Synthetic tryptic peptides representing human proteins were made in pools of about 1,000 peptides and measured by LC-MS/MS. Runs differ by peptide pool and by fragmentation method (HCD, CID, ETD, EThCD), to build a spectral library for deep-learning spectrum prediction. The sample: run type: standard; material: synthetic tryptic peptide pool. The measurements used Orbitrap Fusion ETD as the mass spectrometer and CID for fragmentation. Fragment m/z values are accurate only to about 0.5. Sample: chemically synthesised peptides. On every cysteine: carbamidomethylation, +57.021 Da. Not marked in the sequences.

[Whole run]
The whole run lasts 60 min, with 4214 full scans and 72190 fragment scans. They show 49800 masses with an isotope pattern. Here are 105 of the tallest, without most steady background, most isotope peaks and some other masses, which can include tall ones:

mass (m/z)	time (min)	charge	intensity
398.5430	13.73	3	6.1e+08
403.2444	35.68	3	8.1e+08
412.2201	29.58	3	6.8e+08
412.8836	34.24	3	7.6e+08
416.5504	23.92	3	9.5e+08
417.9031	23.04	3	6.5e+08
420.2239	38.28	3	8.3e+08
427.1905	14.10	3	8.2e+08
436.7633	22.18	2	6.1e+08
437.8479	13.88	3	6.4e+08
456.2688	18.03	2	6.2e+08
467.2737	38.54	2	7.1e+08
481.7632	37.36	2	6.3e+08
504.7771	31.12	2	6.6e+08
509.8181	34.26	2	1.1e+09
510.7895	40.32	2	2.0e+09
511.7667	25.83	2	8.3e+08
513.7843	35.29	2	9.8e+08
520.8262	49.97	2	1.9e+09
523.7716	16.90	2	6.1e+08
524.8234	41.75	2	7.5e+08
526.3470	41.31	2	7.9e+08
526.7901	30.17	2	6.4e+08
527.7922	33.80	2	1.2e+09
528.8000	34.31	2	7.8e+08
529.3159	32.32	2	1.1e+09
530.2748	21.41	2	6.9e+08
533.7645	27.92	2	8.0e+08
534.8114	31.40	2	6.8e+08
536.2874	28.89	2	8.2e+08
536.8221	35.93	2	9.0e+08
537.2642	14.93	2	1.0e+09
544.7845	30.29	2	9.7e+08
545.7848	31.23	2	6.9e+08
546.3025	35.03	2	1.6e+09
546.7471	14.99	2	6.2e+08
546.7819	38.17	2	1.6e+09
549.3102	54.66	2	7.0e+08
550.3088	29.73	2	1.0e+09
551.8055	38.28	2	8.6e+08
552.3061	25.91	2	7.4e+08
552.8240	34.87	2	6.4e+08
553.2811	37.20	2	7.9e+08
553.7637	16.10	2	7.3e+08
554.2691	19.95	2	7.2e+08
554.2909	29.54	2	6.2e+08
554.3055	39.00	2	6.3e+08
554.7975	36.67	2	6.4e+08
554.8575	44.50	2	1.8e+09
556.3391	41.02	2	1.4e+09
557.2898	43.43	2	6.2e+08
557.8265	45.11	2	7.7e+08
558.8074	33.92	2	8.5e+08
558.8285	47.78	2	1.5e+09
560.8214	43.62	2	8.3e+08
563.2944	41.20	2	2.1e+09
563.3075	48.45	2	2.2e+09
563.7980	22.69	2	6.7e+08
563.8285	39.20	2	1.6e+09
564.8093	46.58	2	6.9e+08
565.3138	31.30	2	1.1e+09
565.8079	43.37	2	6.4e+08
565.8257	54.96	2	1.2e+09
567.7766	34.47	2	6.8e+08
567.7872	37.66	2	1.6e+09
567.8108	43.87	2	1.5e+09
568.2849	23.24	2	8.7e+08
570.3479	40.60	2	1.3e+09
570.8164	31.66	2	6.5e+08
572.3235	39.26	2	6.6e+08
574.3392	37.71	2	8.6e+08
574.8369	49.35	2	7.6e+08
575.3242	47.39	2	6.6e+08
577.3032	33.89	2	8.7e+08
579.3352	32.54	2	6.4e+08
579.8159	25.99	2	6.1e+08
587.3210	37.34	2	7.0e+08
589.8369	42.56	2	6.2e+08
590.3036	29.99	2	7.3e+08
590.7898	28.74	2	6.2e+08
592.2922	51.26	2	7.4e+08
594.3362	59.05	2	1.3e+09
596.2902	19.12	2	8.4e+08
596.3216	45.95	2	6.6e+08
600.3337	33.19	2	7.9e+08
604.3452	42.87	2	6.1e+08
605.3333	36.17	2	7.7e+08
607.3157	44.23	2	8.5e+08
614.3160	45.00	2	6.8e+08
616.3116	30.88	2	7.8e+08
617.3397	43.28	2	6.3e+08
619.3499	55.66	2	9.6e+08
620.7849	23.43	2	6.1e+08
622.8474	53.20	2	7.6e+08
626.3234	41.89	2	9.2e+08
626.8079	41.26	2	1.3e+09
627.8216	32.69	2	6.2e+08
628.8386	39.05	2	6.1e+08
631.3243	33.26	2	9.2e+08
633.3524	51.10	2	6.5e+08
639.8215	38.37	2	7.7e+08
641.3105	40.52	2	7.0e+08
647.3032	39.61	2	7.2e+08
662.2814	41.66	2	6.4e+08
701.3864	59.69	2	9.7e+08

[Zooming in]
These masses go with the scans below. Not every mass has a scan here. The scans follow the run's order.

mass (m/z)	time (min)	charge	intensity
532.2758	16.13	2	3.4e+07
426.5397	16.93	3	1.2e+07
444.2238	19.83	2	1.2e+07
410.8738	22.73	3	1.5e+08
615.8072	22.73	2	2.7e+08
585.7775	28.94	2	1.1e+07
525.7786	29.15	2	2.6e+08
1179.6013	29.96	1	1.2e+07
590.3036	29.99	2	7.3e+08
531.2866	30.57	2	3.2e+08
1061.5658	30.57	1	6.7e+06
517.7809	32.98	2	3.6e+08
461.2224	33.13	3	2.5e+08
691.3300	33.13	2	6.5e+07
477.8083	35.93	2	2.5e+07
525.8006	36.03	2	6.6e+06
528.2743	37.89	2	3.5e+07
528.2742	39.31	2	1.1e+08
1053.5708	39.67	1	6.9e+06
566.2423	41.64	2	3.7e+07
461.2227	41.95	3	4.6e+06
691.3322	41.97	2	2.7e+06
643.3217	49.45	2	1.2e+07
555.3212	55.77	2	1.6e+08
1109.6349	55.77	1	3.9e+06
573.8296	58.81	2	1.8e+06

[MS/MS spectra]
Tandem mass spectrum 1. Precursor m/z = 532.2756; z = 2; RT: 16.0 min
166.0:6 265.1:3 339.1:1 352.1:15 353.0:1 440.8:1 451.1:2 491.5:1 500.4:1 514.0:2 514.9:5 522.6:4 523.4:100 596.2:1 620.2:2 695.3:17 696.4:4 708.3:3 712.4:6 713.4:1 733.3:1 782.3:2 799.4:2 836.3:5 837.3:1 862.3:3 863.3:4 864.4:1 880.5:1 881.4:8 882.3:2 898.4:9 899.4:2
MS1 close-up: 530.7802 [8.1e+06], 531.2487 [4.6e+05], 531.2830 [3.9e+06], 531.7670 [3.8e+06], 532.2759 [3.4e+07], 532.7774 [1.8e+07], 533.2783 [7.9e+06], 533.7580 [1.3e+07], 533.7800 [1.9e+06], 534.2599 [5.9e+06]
Assignment: QVQKEVSVM(+15.99)
ID confidence: 99%
Next best: -
Peak assignments:
y1 +M(+15.99)	166.0
y2 +V	265.1
y3 +S	352.1
y6 +KEV	708.3
y7 +Q	836.3
b6	712.4
b8 +SV	898.4
b3-NH3	339.1
b6-NH3	695.3
b7-NH3	782.3
b8-NH3	881.4
precursor-H2O(2+)	523.4
y3 M+1	353.0
b6-NH3 M+1	696.4
b6 M+1	713.4
y7 M+1	837.3
b8-NH3 M+1	882.3
b8 M+1	899.4

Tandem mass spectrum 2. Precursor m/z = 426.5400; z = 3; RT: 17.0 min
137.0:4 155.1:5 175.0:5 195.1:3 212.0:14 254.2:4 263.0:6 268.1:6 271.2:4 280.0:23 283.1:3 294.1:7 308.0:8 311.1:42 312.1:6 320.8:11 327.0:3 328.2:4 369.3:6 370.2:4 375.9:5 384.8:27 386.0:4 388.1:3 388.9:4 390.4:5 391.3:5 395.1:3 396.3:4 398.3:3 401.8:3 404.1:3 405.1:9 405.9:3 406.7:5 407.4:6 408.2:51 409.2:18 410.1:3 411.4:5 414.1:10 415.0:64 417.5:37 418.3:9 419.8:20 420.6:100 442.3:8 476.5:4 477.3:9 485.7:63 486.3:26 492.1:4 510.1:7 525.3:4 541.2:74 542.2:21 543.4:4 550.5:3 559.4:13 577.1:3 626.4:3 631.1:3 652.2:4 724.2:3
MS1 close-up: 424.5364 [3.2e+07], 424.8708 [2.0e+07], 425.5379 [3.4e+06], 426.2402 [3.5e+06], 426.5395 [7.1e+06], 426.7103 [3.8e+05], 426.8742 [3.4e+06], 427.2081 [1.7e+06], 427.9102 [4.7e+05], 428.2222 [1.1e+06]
Assignment: CFSDLTNHKR
ID confidence: 98%
Next best: -
Peak assignments:
y1 +R	175.0
y6(2+)	384.8
y8(2+) +SD	485.7
y9(2+) +F	559.4
b2 +CF	308.0
b3 +S	395.1
b4 +D	510.1
b6 +LT	724.2
b7(2+) +N	419.8
a2	280.0
precursor-H2O(3+)	420.6

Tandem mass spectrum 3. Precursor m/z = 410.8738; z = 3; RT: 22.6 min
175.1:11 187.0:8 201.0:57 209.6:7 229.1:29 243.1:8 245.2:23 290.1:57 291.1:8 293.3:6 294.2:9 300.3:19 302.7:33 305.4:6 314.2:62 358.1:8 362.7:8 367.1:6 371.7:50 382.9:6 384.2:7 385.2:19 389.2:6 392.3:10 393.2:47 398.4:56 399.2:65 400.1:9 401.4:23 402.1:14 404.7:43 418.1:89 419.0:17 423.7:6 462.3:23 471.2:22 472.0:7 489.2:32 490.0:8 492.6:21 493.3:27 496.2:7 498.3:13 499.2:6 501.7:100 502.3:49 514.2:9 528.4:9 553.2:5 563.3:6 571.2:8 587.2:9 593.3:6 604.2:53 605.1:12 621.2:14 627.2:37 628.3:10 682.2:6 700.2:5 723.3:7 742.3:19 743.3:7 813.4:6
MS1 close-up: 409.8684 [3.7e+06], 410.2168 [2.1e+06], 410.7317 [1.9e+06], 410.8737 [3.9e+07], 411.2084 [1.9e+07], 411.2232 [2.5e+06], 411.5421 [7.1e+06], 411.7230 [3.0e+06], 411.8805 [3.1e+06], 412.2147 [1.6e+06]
Assignment: DLRLEDAQDR
ID confidence: 99%
Next best: -
Peak assignments:
y1 +R	175.1
y2 +D	290.1
y3 +Q	418.1
y3(2+)	209.6
y4 +A	489.2
y4(2+)	245.2
y5 +D	604.2
y5(2+)	302.7
y7(2+) +LE	423.7
y8(2+) +R	501.7
b2 +DL	229.1
b3 +R	385.2
b4 +L	498.3
b5 +E	627.2
b5(2+)	314.2
b6 +D	742.3
b6(2+)	371.7
b7 +A	813.4
y5-NH3	587.2
y6-H2O(2+)	358.1
b6-H2O(2+)	362.7
b8-H2O(2+)	462.3
a2	201.0
b8(2+) or y4-H2O	471.2
y3 M+1	419.0
y4 M+1	490.0
b4 M+1	499.2
y5 M+1	605.1
b5 M+1	628.3
b6 M+1	743.3

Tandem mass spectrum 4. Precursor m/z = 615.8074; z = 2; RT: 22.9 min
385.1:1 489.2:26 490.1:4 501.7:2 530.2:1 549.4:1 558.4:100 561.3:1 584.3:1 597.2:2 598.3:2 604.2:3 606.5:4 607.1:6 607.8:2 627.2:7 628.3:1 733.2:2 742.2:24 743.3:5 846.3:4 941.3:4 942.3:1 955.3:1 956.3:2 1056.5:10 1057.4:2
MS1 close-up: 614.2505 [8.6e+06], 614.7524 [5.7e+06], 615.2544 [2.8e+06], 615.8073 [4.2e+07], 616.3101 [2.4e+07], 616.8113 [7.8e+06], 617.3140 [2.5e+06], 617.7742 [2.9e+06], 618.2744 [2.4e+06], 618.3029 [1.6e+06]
The same neutral mass as scan 3, in a different charge state and at about the same time. Shared peaks include scan 3's b3, b5, b6, y4 and y5.
Assignment: DLRLEDAQDR
ID confidence: 99%
Next best: -
Peak assignments:
y4	489.2
y5 +D	604.2
y7 +LE	846.3
y9(2+) +LR	558.4
b3 +DLR	385.1
b5 +LE	627.2
b6 +D	742.2
b8 +AQ	941.3
b9 +D	1056.5
y4 M+1	490.1
b5 M+1	628.3
b6 M+1	743.3
b8 M+1	942.3
b9 M+1	1057.4

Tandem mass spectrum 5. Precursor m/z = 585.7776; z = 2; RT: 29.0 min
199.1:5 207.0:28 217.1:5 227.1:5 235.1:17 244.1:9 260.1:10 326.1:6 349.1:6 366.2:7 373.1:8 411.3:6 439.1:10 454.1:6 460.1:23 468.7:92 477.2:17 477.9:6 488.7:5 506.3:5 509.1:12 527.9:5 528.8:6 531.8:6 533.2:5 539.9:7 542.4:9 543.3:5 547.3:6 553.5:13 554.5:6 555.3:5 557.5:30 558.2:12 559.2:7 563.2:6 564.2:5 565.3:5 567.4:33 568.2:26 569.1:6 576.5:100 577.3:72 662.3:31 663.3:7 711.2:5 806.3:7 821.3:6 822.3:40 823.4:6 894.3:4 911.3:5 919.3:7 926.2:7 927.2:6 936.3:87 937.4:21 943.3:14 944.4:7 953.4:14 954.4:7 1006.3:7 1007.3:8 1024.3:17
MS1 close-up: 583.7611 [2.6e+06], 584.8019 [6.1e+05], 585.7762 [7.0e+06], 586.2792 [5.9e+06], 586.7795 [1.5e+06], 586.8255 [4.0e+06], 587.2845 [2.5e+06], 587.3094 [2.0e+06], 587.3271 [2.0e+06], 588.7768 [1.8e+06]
Assignment: SFNCN(+0.98)SSLIK
ID confidence: 98%
Next best: -
Peak assignments:
y2 +IK	260.1
y3 +L	373.1
y4 +S	460.1
y5 +S	547.3
y6 +N(+0.98)	662.3
y7 +C	822.3
y8 +N	936.3
y8(2+)	468.7
y9(2+) +F	542.4
b2 +SF	235.1
b3 +N	349.1
b4 +C	509.1
b6 +N(+0.98)S	711.2
b8 +SL	911.3
b9 +I	1024.3
y8-NH3	919.3
b2-H2O	217.1
b8-NH3	894.3
b9-H2O	1006.3
b9-NH3	1007.3
a2	207.0
precursor-H2O(2+)	576.5
y6 M+1	663.3
y7 M+1	823.4
y8 M+1	937.4

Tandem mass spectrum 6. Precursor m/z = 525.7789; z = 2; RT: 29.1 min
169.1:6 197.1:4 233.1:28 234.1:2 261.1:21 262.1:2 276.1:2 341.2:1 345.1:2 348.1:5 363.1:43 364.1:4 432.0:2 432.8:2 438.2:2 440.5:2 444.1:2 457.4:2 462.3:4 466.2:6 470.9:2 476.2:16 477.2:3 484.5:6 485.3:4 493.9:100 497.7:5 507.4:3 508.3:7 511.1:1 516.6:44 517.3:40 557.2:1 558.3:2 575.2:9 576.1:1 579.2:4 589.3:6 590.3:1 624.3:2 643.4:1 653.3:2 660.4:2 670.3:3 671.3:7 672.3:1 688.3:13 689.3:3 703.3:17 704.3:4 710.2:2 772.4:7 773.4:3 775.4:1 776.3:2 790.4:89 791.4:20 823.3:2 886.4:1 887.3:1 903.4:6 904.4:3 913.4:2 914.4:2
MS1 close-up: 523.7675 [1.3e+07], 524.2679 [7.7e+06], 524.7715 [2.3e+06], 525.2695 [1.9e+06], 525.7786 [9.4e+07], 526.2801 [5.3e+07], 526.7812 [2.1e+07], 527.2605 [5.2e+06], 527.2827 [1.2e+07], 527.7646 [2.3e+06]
Assignment: M(+15.99)LSNLISEK
ID confidence: 50%
Next best: M(+15.99)LSNILSEK - 50%
Peak assignments (top candidate):
y2 +EK	276.1
y3 +S	363.1
y4 +I	476.2
y5 +L	589.3
y6 +N	703.3
y7 +S	790.4
y8 +L	903.4
b2 +M(+15.99)L	261.1
b3 +S	348.1
b5 +NL	575.2
b6 +I	688.3
b7 +S	775.4
b8 +E	904.4
y7-H2O	772.4
b5-NH3	558.3
b6-H2O	670.3
b6-NH3	671.3
a2	233.1
a6	660.4
precursor-H2O(2+)	516.6
y3 M+1	364.1
y4 M+1	477.2
b5 M+1	576.1
y5 M+1	590.3
b6-NH3 M+1	672.3
b6 M+1	689.3
y6 M+1	704.3
y7 M+1	791.4

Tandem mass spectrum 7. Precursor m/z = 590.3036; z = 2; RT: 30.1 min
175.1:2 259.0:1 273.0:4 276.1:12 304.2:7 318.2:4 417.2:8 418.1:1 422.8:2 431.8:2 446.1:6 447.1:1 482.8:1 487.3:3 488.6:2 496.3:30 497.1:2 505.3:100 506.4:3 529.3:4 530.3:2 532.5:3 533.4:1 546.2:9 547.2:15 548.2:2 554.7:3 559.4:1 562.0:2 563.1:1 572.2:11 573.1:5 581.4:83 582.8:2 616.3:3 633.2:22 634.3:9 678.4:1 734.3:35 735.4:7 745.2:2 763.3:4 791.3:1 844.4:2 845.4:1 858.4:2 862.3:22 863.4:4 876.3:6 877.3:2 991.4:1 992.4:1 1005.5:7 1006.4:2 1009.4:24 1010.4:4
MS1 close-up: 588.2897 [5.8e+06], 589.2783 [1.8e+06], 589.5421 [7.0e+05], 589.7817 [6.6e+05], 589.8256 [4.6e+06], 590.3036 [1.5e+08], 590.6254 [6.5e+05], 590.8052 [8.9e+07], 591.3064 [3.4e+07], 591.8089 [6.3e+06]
Assignment: AVFQTSELER
ID confidence: 99%
Next best: -
Peak assignments:
y1 +R	175.1
y2 +E	304.2
y3 +L	417.2
y4 +E	546.2
y5 +S	633.2
y6 +T	734.3
y7 +Q	862.3
y8 +F	1009.4
y8(2+)	505.3
y9(2+) +V	554.7
b3 +AVF	318.2
b4 +Q	446.1
b5 +T	547.2
b6 +S	634.3
b7 +E	763.3
b8 +L	876.3
b9 +E	1005.5
y7-H2O	844.4
y8-H2O(2+)	496.3
b7-H2O	745.2
b8-H2O	858.4
precursor-H2O(2+)	581.4
b4 M+1	447.1
b5 M+1	548.2
y7 M+1	863.4
b8 M+1	877.3
b9 M+1	1006.4
y8 M+1	1010.4

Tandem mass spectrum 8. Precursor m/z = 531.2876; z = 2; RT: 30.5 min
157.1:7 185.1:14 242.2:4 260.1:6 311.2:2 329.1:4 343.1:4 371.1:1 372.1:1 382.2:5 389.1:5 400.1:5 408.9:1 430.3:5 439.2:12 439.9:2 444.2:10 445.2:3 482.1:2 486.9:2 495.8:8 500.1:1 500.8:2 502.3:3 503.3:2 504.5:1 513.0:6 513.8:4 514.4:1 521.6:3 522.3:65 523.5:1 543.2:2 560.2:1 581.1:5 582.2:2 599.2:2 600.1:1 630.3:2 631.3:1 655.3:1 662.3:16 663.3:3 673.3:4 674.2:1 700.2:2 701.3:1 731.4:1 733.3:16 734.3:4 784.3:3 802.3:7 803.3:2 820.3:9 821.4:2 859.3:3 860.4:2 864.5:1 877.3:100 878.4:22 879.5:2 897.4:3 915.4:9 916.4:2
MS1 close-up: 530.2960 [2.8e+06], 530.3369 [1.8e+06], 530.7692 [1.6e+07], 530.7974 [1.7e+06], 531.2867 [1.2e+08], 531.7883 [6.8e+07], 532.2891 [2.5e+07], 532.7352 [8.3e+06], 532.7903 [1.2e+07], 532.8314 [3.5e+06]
Assignment: ALGSACIEIK
ID confidence: 99%
Next best: -
Peak assignments:
y2 +IK	260.1
y3 +E	389.1
y4 +I	502.3
y5 +C	662.3
y6 +A	733.3
y7 +S	820.3
y8 +G	877.3
y8(2+)	439.2
y9(2+) +L	495.8
b2 +AL	185.1
b4 +GS	329.1
b5 +A	400.1
b7 +CI	673.3
b8 +E	802.3
b9 +I	915.4
y8-H2O	859.3
b5-H2O	382.2
b8-H2O	784.3
b9-H2O	897.4
a2	157.1
precursor-H2O(2+)	522.3
y5 M+1	663.3
b7 M+1	674.2
y6 M+1	734.3
y7 M+1	821.4
y8 M+1	878.4
b9 M+1	916.4

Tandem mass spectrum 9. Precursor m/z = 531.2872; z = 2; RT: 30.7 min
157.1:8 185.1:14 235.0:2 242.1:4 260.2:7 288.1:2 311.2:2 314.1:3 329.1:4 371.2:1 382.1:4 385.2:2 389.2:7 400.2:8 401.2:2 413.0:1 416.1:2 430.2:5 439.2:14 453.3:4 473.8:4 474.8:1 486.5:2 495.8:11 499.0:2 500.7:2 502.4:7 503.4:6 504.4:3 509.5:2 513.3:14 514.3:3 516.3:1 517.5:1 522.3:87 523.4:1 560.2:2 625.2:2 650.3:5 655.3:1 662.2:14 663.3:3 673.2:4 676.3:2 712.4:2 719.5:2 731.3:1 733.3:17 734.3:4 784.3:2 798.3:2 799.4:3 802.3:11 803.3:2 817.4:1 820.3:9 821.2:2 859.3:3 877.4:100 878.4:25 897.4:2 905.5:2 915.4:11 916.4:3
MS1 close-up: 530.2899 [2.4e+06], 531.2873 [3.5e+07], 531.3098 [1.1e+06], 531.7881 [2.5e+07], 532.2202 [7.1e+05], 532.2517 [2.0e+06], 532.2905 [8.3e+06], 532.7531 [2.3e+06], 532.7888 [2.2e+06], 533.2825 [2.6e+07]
Same precursor as scan 8 and at about the same time. Recurring here: that scan's y2, y3, y5, y6, y7, y8, y8(2+) and y9(2+).
Assignment: ALGSACIEIK
ID confidence: 99%
Next best: -
Peak assignments:
y2 +IK	260.2
y3 +E	389.2
y5 +CI	662.2
y6 +A	733.3
y7 +S	820.3
y8 +G	877.4
y8(2+)	439.2
y9(2+) +L	495.8
b2 +AL	185.1
b4 +GS	329.1
b5 +A	400.2
b7 +CI	673.2
b8 +E	802.3
b9 +I	915.4
y8-H2O	859.3
b5-H2O	382.1
b8-H2O	784.3
b9-H2O	897.4
a2	157.1
precursor-H2O(2+)	522.3
b5 M+1	401.2
y5 M+1	663.3
y6 M+1	734.3
y7 M+1	821.2
y8 M+1	878.4
b9 M+1	916.4

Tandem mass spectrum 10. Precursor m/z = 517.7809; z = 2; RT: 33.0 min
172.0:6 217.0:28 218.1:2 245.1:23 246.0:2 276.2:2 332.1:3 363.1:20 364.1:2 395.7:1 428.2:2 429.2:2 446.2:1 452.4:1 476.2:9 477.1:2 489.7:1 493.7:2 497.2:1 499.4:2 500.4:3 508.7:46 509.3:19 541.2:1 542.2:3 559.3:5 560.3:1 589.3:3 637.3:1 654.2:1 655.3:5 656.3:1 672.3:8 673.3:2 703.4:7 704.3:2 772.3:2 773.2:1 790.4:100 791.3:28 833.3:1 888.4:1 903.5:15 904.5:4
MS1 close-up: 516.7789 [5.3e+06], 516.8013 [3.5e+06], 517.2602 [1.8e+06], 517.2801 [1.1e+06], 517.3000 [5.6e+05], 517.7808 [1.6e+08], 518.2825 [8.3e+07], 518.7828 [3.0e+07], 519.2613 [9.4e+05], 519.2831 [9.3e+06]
Assignment: MLSNLISEK
ID confidence: 50%
Next best: MLSNILSEK - 50%
Peak assignments (top candidate):
y3 +SEK	363.1
y4 +I	476.2
y5 +L	589.3
y6 +N	703.4
y7 +S	790.4
y8 +L	903.5
b2 +ML	245.1
b3 +S	332.1
b5 +NL	559.3
b6 +I	672.3
b8 +SE	888.4
b5-NH3	542.2
b6-NH3	655.3
a2	217.0
precursor-H2O(2+)	508.7
y3 M+1	364.1
y4 M+1	477.1
b5 M+1	560.3
b6-NH3 M+1	656.3
b6 M+1	673.3
y6 M+1	704.3
y7 M+1	791.3
y8 M+1	904.5

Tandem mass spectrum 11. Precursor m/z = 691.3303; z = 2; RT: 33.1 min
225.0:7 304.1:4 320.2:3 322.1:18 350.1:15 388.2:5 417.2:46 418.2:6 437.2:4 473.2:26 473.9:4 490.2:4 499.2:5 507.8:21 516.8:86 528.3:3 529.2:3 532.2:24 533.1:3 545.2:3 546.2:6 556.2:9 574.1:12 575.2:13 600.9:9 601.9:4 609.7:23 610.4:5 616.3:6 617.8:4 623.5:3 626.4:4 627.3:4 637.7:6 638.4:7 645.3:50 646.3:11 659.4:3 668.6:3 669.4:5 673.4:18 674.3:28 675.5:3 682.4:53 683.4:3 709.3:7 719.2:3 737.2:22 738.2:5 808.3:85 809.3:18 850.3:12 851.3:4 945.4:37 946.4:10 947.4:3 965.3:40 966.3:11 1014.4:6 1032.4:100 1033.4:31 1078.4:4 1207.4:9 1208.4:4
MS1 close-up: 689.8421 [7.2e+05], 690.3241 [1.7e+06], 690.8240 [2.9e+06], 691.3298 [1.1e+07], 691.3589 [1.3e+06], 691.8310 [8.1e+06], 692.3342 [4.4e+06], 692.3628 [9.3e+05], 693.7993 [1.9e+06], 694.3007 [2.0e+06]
Assignment: YWSHYIDIER
ID confidence: 99%
Next best: -
Peak assignments:
y2 +ER	304.1
y3 +I	417.2
y4 +D	532.2
y5 +I	645.3
y6 +Y	808.3
y7 +H	945.4
y7(2+)	473.2
y8 +S	1032.4
y8(2+)	516.8
y9(2+) +W	609.7
b2 +YW	350.1
b3 +S	437.2
b4 +H	574.1
b5 +Y	737.2
b6 +I	850.3
b7 +D	965.3
b8 +I	1078.4
b9 +E	1207.4
y5-H2O	627.3
y8-H2O	1014.4
y8-H2O(2+)	507.8
y9-H2O(2+)	600.9
b4-H2O	556.2
b5-H2O	719.2
a2	322.1
a4	546.2
a5	709.3
precursor-H2O(2+)	682.4
y3 M+1	418.2
y4 M+1	533.1
y5 M+1	646.3
b5 M+1	738.2
y6 M+1	809.3
b6 M+1	851.3
y7 M+1	946.4
b7 M+1	966.3
y8 M+1	1033.4
b9 M+1	1208.4

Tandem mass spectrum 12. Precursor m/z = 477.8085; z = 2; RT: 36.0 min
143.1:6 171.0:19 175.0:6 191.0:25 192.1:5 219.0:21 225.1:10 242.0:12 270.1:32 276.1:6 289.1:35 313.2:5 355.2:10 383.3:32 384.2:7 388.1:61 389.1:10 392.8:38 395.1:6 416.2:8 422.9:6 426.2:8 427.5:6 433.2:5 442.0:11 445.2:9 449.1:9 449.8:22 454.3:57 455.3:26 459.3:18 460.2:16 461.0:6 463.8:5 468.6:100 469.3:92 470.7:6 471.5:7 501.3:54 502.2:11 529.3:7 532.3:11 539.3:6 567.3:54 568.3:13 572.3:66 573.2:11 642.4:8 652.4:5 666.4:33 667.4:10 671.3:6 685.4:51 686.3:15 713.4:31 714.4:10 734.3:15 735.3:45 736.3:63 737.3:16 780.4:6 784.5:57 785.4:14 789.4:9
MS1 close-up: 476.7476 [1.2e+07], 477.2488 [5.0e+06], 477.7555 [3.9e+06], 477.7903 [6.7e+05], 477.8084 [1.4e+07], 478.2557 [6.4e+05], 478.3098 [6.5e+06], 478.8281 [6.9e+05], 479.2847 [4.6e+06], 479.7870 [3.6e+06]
Assignment: AVVIALVNR
ID confidence: 99%
Next best: -
Peak assignments:
y1 +R	175.0
y2 +N	289.1
y3 +V	388.1
y4 +L	501.3
y5 +A	572.3
y6 +I	685.4
y7 +V	784.5
y7(2+)	392.8
b2 +AV	171.0
b3 +V	270.1
b4 +I	383.3
b5 +A	454.3
b6 +L	567.3
b7 +V	666.4
b8 +N	780.4
a2	143.1
a3	242.0
a6	539.3
precursor-H2O(2+)	468.6
b4 M+1	384.2
y3 M+1	389.1
y4 M+1	502.2
b6 M+1	568.3
y5 M+1	573.2
b7 M+1	667.4
y6 M+1	686.3
y7 M+1	785.4

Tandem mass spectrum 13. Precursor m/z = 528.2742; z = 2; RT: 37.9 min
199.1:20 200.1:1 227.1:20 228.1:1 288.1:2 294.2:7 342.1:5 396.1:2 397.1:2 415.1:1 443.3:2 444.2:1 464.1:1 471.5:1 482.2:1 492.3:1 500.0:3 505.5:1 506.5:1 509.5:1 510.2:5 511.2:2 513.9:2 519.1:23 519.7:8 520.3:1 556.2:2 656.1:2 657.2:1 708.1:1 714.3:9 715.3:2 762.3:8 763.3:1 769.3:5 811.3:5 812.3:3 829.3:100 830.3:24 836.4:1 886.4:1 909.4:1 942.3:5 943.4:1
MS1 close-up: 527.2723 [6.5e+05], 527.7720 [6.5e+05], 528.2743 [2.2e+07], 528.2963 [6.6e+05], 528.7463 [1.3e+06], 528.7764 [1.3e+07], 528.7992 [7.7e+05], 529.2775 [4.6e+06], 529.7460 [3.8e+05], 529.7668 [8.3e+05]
Assignment: IIDGTFDFK
ID confidence: 99%
Next best: -
Peak assignments:
y2 +FK	294.2
y4 +FD	556.2
y6 +GT	714.3
y7 +D	829.3
y8 +I	942.3
b2 +II	227.1
b3 +D	342.1
b7	762.3
b8 +F	909.4
y7-H2O	811.3
a2	199.1
precursor-H2O(2+)	519.1
y6 M+1	715.3
b7 M+1	763.3
y7 M+1	830.3
y8 M+1	943.4

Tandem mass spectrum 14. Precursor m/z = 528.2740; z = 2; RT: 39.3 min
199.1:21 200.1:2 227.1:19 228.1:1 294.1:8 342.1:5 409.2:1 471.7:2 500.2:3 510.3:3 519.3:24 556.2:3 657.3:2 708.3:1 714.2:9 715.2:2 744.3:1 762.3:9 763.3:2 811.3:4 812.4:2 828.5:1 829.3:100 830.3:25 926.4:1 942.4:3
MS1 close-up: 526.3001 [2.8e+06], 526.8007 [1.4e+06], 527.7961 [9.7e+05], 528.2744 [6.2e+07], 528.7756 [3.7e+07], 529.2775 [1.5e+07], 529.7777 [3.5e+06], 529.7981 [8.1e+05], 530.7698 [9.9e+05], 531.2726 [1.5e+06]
The same precursor as scan 13. Shared peaks include that scan's b2, b3, b7, y2, y4, y6, y7 and y8.
Assignment: IIDGTFDFK
ID confidence: 99%
Next best: -
Peak assignments:
y2 +FK	294.1
y3 +D	409.2
y4 +F	556.2
y6 +GT	714.2
y7 +D	829.3
y8 +I	942.4
b2 +II	227.1
b3 +D	342.1
b5 +GT	500.2
b7 +FD	762.3
y7-H2O	811.3
a2	199.1
precursor-H2O(2+)	519.3
y6 M+1	715.2
b7 M+1	763.3
y7-H2O M+1	812.4
y7 M+1	830.3

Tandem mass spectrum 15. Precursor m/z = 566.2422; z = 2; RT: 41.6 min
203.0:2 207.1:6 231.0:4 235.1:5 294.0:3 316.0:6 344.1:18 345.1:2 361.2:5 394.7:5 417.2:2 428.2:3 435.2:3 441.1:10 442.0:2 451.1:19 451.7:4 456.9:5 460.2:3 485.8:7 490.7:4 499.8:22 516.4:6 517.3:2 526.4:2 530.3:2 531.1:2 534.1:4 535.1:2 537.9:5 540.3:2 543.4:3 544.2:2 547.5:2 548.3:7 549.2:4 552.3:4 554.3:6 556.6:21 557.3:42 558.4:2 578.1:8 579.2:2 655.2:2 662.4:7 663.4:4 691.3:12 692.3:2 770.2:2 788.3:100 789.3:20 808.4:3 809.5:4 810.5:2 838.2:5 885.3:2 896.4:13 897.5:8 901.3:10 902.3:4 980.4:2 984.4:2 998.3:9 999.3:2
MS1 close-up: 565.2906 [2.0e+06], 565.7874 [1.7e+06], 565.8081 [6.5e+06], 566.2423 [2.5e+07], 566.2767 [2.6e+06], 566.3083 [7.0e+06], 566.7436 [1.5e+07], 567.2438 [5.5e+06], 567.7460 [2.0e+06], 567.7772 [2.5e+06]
Assignment: DDLPIHFCD
ID confidence: 99%
Next best: -
Peak assignments:
y2 +CD	294.0
y4 +HF	578.1
y6 +PI	788.3
y6(2+)	394.7
y7 +L	901.3
y7(2+)	451.1
b2 +DD	231.0
b3 +L	344.1
b5 +PI	554.3
b8 +HFC	998.3
y6-H2O	770.2
b8-H2O	980.4
a2	203.0
y3 or b4	441.1
b8(2+) or y8-H2O(2+)	499.8
b6 or y5	691.3
precursor-H2O(2+)	557.3
y4 M+1	579.2
y6 M+1	789.3
y7 M+1	902.3
b8 M+1	999.3

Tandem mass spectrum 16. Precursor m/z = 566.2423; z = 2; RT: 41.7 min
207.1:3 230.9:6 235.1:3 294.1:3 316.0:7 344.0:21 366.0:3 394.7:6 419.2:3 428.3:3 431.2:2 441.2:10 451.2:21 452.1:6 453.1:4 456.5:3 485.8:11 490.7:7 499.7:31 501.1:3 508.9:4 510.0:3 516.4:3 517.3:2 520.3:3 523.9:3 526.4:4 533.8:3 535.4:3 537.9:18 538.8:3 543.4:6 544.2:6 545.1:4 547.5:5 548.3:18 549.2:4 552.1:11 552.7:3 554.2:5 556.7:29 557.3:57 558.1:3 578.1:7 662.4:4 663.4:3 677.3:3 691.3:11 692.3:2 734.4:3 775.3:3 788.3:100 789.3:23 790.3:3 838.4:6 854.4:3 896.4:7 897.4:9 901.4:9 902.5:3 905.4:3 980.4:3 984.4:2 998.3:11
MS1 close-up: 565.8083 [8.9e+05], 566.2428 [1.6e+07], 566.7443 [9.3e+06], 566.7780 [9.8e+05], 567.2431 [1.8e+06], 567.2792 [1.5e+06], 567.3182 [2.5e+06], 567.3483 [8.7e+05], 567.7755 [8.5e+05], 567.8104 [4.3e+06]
The same precursor as scan 15 and at about the same time. Shared peaks include that scan's b3, b5, b8, y2, y4, y6, y7 and y7(2+).
Assignment: DDLPIHFCD
ID confidence: 99%
Next best: -
Peak assignments:
y2 +CD	294.1
y4 +HF	578.1
y6 +PI	788.3
y7 +L	901.4
y7(2+)	451.2
b2 +DD	230.9
b3 +L	344.0
b5 +PI	554.2
b7 +HF	838.4
b8 +C	998.3
b8-H2O	980.4
b4 or y3	441.2
b8(2+) or y8-H2O(2+)	499.7
b6 or y5	691.3
precursor-H2O(2+)	557.3
y6 M+1	789.3
y7 M+1	902.5

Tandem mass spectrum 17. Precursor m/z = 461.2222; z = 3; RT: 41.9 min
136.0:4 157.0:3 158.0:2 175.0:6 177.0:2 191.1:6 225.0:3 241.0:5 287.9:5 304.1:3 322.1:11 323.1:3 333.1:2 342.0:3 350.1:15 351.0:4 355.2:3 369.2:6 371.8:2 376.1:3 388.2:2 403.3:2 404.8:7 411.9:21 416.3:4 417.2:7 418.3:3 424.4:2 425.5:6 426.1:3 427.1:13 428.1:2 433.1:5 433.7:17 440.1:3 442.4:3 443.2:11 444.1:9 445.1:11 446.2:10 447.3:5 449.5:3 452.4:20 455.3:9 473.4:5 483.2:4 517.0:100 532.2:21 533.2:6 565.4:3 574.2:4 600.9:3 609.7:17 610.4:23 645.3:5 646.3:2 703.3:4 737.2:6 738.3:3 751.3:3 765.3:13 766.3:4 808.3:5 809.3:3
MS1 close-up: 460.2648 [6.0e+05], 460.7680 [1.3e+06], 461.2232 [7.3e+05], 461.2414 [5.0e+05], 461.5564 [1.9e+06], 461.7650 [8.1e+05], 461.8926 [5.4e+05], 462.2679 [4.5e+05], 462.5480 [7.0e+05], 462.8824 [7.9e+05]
Same neutral mass as scan 11, in a different charge state, but 9 min later. Shared peaks include scan 11's b5, y2, y3, y4, y5, y6, y8(2+) and y9(2+).
Assignment: YWSHYIDIER
ID confidence: 99%
Next best: -
Peak assignments:
y1 +R	175.0
y2 +E	304.1
y3 +I	417.2
y4 +D	532.2
y5 +I	645.3
y6 +Y	808.3
y8(2+) +SH	517.0
y9(2+) +W	609.7
b2 +YW	350.1
b4 +SH	574.2
b5 +Y	737.2
b5(2+)	369.2
b7(2+) +ID	483.2
y1-H2O	157.0
a2	322.1
precursor-H2O(3+)	455.3
b2 M+1	351.0
y4 M+1	533.2
y5 M+1	646.3
b5 M+1	738.3
y6 M+1	809.3

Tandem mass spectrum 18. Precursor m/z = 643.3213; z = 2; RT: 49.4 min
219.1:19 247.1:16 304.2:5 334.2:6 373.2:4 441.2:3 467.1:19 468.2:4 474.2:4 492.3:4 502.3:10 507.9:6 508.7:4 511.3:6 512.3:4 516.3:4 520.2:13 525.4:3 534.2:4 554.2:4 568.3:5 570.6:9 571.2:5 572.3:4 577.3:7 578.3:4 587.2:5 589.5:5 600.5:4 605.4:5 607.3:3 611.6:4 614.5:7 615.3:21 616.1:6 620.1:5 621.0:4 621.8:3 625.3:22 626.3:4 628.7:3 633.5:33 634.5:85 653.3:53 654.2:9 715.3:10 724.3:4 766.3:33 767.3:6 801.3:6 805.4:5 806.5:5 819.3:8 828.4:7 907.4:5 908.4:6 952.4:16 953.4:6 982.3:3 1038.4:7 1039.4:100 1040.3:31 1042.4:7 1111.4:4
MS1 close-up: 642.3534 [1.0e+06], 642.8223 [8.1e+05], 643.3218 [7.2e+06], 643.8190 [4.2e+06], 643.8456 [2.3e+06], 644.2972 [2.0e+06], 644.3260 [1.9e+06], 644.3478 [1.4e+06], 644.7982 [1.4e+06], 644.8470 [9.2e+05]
Assignment: FVSWLWYER
ID confidence: 99%
Next best: -
Peak assignments:
y2 +ER	304.2
y3 +Y	467.1
y4 +W	653.3
y5 +L	766.3
y6 +W	952.4
y7 +S	1039.4
b2 +FV	247.1
b3 +S	334.2
b6 +WLW	819.3
b7 +Y	982.3
b8 +E	1111.4
b4-H2O	502.3
b5-H2O	615.3
b6-H2O	801.3
a2	219.1
b4 or y7(2+)	520.2
precursor-H2O(2+)	634.5
y3 M+1	468.2
b5-H2O M+1	616.1
y4 M+1	654.2
y5 M+1	767.3
y6 M+1	953.4
y7 M+1	1040.3

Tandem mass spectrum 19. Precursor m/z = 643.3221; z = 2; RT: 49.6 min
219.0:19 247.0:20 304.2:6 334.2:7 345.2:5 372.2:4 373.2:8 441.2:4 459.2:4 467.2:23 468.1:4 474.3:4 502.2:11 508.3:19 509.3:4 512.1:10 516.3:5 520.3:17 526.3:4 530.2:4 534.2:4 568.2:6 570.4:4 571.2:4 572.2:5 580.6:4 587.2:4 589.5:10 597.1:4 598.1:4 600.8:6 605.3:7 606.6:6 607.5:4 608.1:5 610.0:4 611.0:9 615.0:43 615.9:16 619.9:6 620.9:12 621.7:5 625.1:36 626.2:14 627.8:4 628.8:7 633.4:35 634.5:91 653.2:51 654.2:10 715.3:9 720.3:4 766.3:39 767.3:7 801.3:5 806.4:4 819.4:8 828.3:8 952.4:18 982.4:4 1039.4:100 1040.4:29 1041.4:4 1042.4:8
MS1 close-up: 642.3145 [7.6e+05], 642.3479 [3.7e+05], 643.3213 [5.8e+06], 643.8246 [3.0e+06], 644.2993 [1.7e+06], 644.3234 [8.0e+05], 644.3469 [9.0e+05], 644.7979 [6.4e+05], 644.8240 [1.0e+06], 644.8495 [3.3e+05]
The same precursor as scan 18 and at about the same time. The peaks in common include that scan's b6, b7, y2, y3, y4, y5, y6 and y7.
Assignment: FVSWLWYER
ID confidence: 99%
Next best: -
Peak assignments:
y2 +ER	304.2
y3 +Y	467.2
y4 +W	653.2
y5 +L	766.3
y6 +W	952.4
y7 +S	1039.4
b2 +FV	247.0
b3 +S	334.2
b5 +WL	633.4
b6 +W	819.4
b7 +Y	982.4
b4-H2O	502.2
b6-H2O	801.3
a2	219.0
a5	605.3
y7(2+) or b4	520.3
precursor-H2O(2+)	634.5
y3 M+1	468.1
y4 M+1	654.2
y5 M+1	767.3
y7 M+1	1040.4

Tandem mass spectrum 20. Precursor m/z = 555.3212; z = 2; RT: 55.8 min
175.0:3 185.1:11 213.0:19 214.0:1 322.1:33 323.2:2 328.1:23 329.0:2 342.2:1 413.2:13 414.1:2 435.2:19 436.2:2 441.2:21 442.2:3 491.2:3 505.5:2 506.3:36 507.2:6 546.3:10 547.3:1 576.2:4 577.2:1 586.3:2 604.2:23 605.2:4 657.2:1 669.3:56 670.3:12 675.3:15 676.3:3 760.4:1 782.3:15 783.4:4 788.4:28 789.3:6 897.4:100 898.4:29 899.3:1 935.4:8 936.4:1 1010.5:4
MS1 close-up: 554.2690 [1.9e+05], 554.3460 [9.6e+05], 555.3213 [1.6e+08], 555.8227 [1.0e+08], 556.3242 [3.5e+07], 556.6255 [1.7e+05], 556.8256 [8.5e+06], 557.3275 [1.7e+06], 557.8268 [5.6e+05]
Assignment: VLDLYALFR
ID confidence: 99%
Next best: -
Peak assignments:
y1 +R	175.0
y2 +F	322.1
y3 +L	435.2
y4 +A	506.3
y5 +Y	669.3
y6 +L	782.3
y7 +D	897.4
y8 +L	1010.5
b2 +VL	213.0
b3 +D	328.1
b4 +L	441.2
b5 +Y	604.2
b6 +A	675.3
b7 +L	788.4
b8 +F	935.4
b6-H2O	657.2
a2	185.1
a4	413.2
a5	576.2
precursor-H2O(2+)	546.3
y3 M+1	436.2
b4 M+1	442.2
y4 M+1	507.2
b5 M+1	605.2
y5 M+1	670.3
b6 M+1	676.3
y6 M+1	783.4
b7 M+1	789.3
y7 M+1	898.4
b8 M+1	936.4

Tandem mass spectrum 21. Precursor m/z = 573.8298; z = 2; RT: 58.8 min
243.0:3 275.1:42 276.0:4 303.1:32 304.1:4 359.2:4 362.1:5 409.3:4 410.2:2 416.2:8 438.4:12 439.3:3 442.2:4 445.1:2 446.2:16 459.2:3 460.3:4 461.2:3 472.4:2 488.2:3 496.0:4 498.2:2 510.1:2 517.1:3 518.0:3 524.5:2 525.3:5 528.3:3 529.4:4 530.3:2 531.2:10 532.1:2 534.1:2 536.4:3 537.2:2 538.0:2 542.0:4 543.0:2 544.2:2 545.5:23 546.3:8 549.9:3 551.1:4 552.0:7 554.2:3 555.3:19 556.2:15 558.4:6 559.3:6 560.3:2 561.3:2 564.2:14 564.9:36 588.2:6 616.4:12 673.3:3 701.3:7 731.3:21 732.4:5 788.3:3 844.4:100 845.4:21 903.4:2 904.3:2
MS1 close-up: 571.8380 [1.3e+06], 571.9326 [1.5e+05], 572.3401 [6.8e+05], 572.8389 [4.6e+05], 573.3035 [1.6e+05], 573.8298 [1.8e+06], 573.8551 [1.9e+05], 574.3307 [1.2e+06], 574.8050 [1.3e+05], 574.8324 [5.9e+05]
Assignment: (+26.02)-YILDGISALR
ID confidence: 85%
Next best: -
Peak assignments:
y3 +ALR	359.2
y4 +S	446.2
y5 +I	559.3
y6 +G	616.4
y7 +D	731.3
y8 +L	844.4
b2 +(+26.02)-YI	303.1
b3 +L	416.2
b4 +D	531.2
b5 +G	588.2
b6 +I	701.3
a2	275.1
a6	673.3
precursor-H2O(2+)	564.9
b4 M+1	532.1
y7 M+1	732.4
y8 M+1	845.4

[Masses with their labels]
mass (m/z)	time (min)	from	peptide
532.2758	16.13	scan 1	QVQKEVSVM(+15.99)
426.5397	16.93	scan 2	CFSDLTNHKR
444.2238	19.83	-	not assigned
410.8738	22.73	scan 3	DLRLEDAQDR
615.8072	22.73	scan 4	DLRLEDAQDR
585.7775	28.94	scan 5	SFNCN(+0.98)SSLIK
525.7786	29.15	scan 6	M(+15.99)LSNLISEK (I or L uncertain)
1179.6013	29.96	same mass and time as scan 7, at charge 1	AVFQTSELER
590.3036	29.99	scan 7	AVFQTSELER
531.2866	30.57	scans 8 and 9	ALGSACIEIK
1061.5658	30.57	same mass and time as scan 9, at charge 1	ALGSACIEIK
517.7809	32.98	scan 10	MLSNLISEK (I or L uncertain)
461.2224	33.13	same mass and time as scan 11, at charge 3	YWSHYIDIER
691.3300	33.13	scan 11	YWSHYIDIER
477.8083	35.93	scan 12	AVVIALVNR
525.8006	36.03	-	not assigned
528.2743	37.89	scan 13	IIDGTFDFK
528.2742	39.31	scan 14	IIDGTFDFK
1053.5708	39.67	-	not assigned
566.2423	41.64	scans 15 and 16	DDLPIHFCD
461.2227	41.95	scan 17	YWSHYIDIER
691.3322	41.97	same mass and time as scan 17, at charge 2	YWSHYIDIER
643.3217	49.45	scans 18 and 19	FVSWLWYER
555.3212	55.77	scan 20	VLDLYALFR
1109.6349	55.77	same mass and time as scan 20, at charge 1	VLDLYALFR
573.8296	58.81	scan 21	(+26.02)-YILDGISALR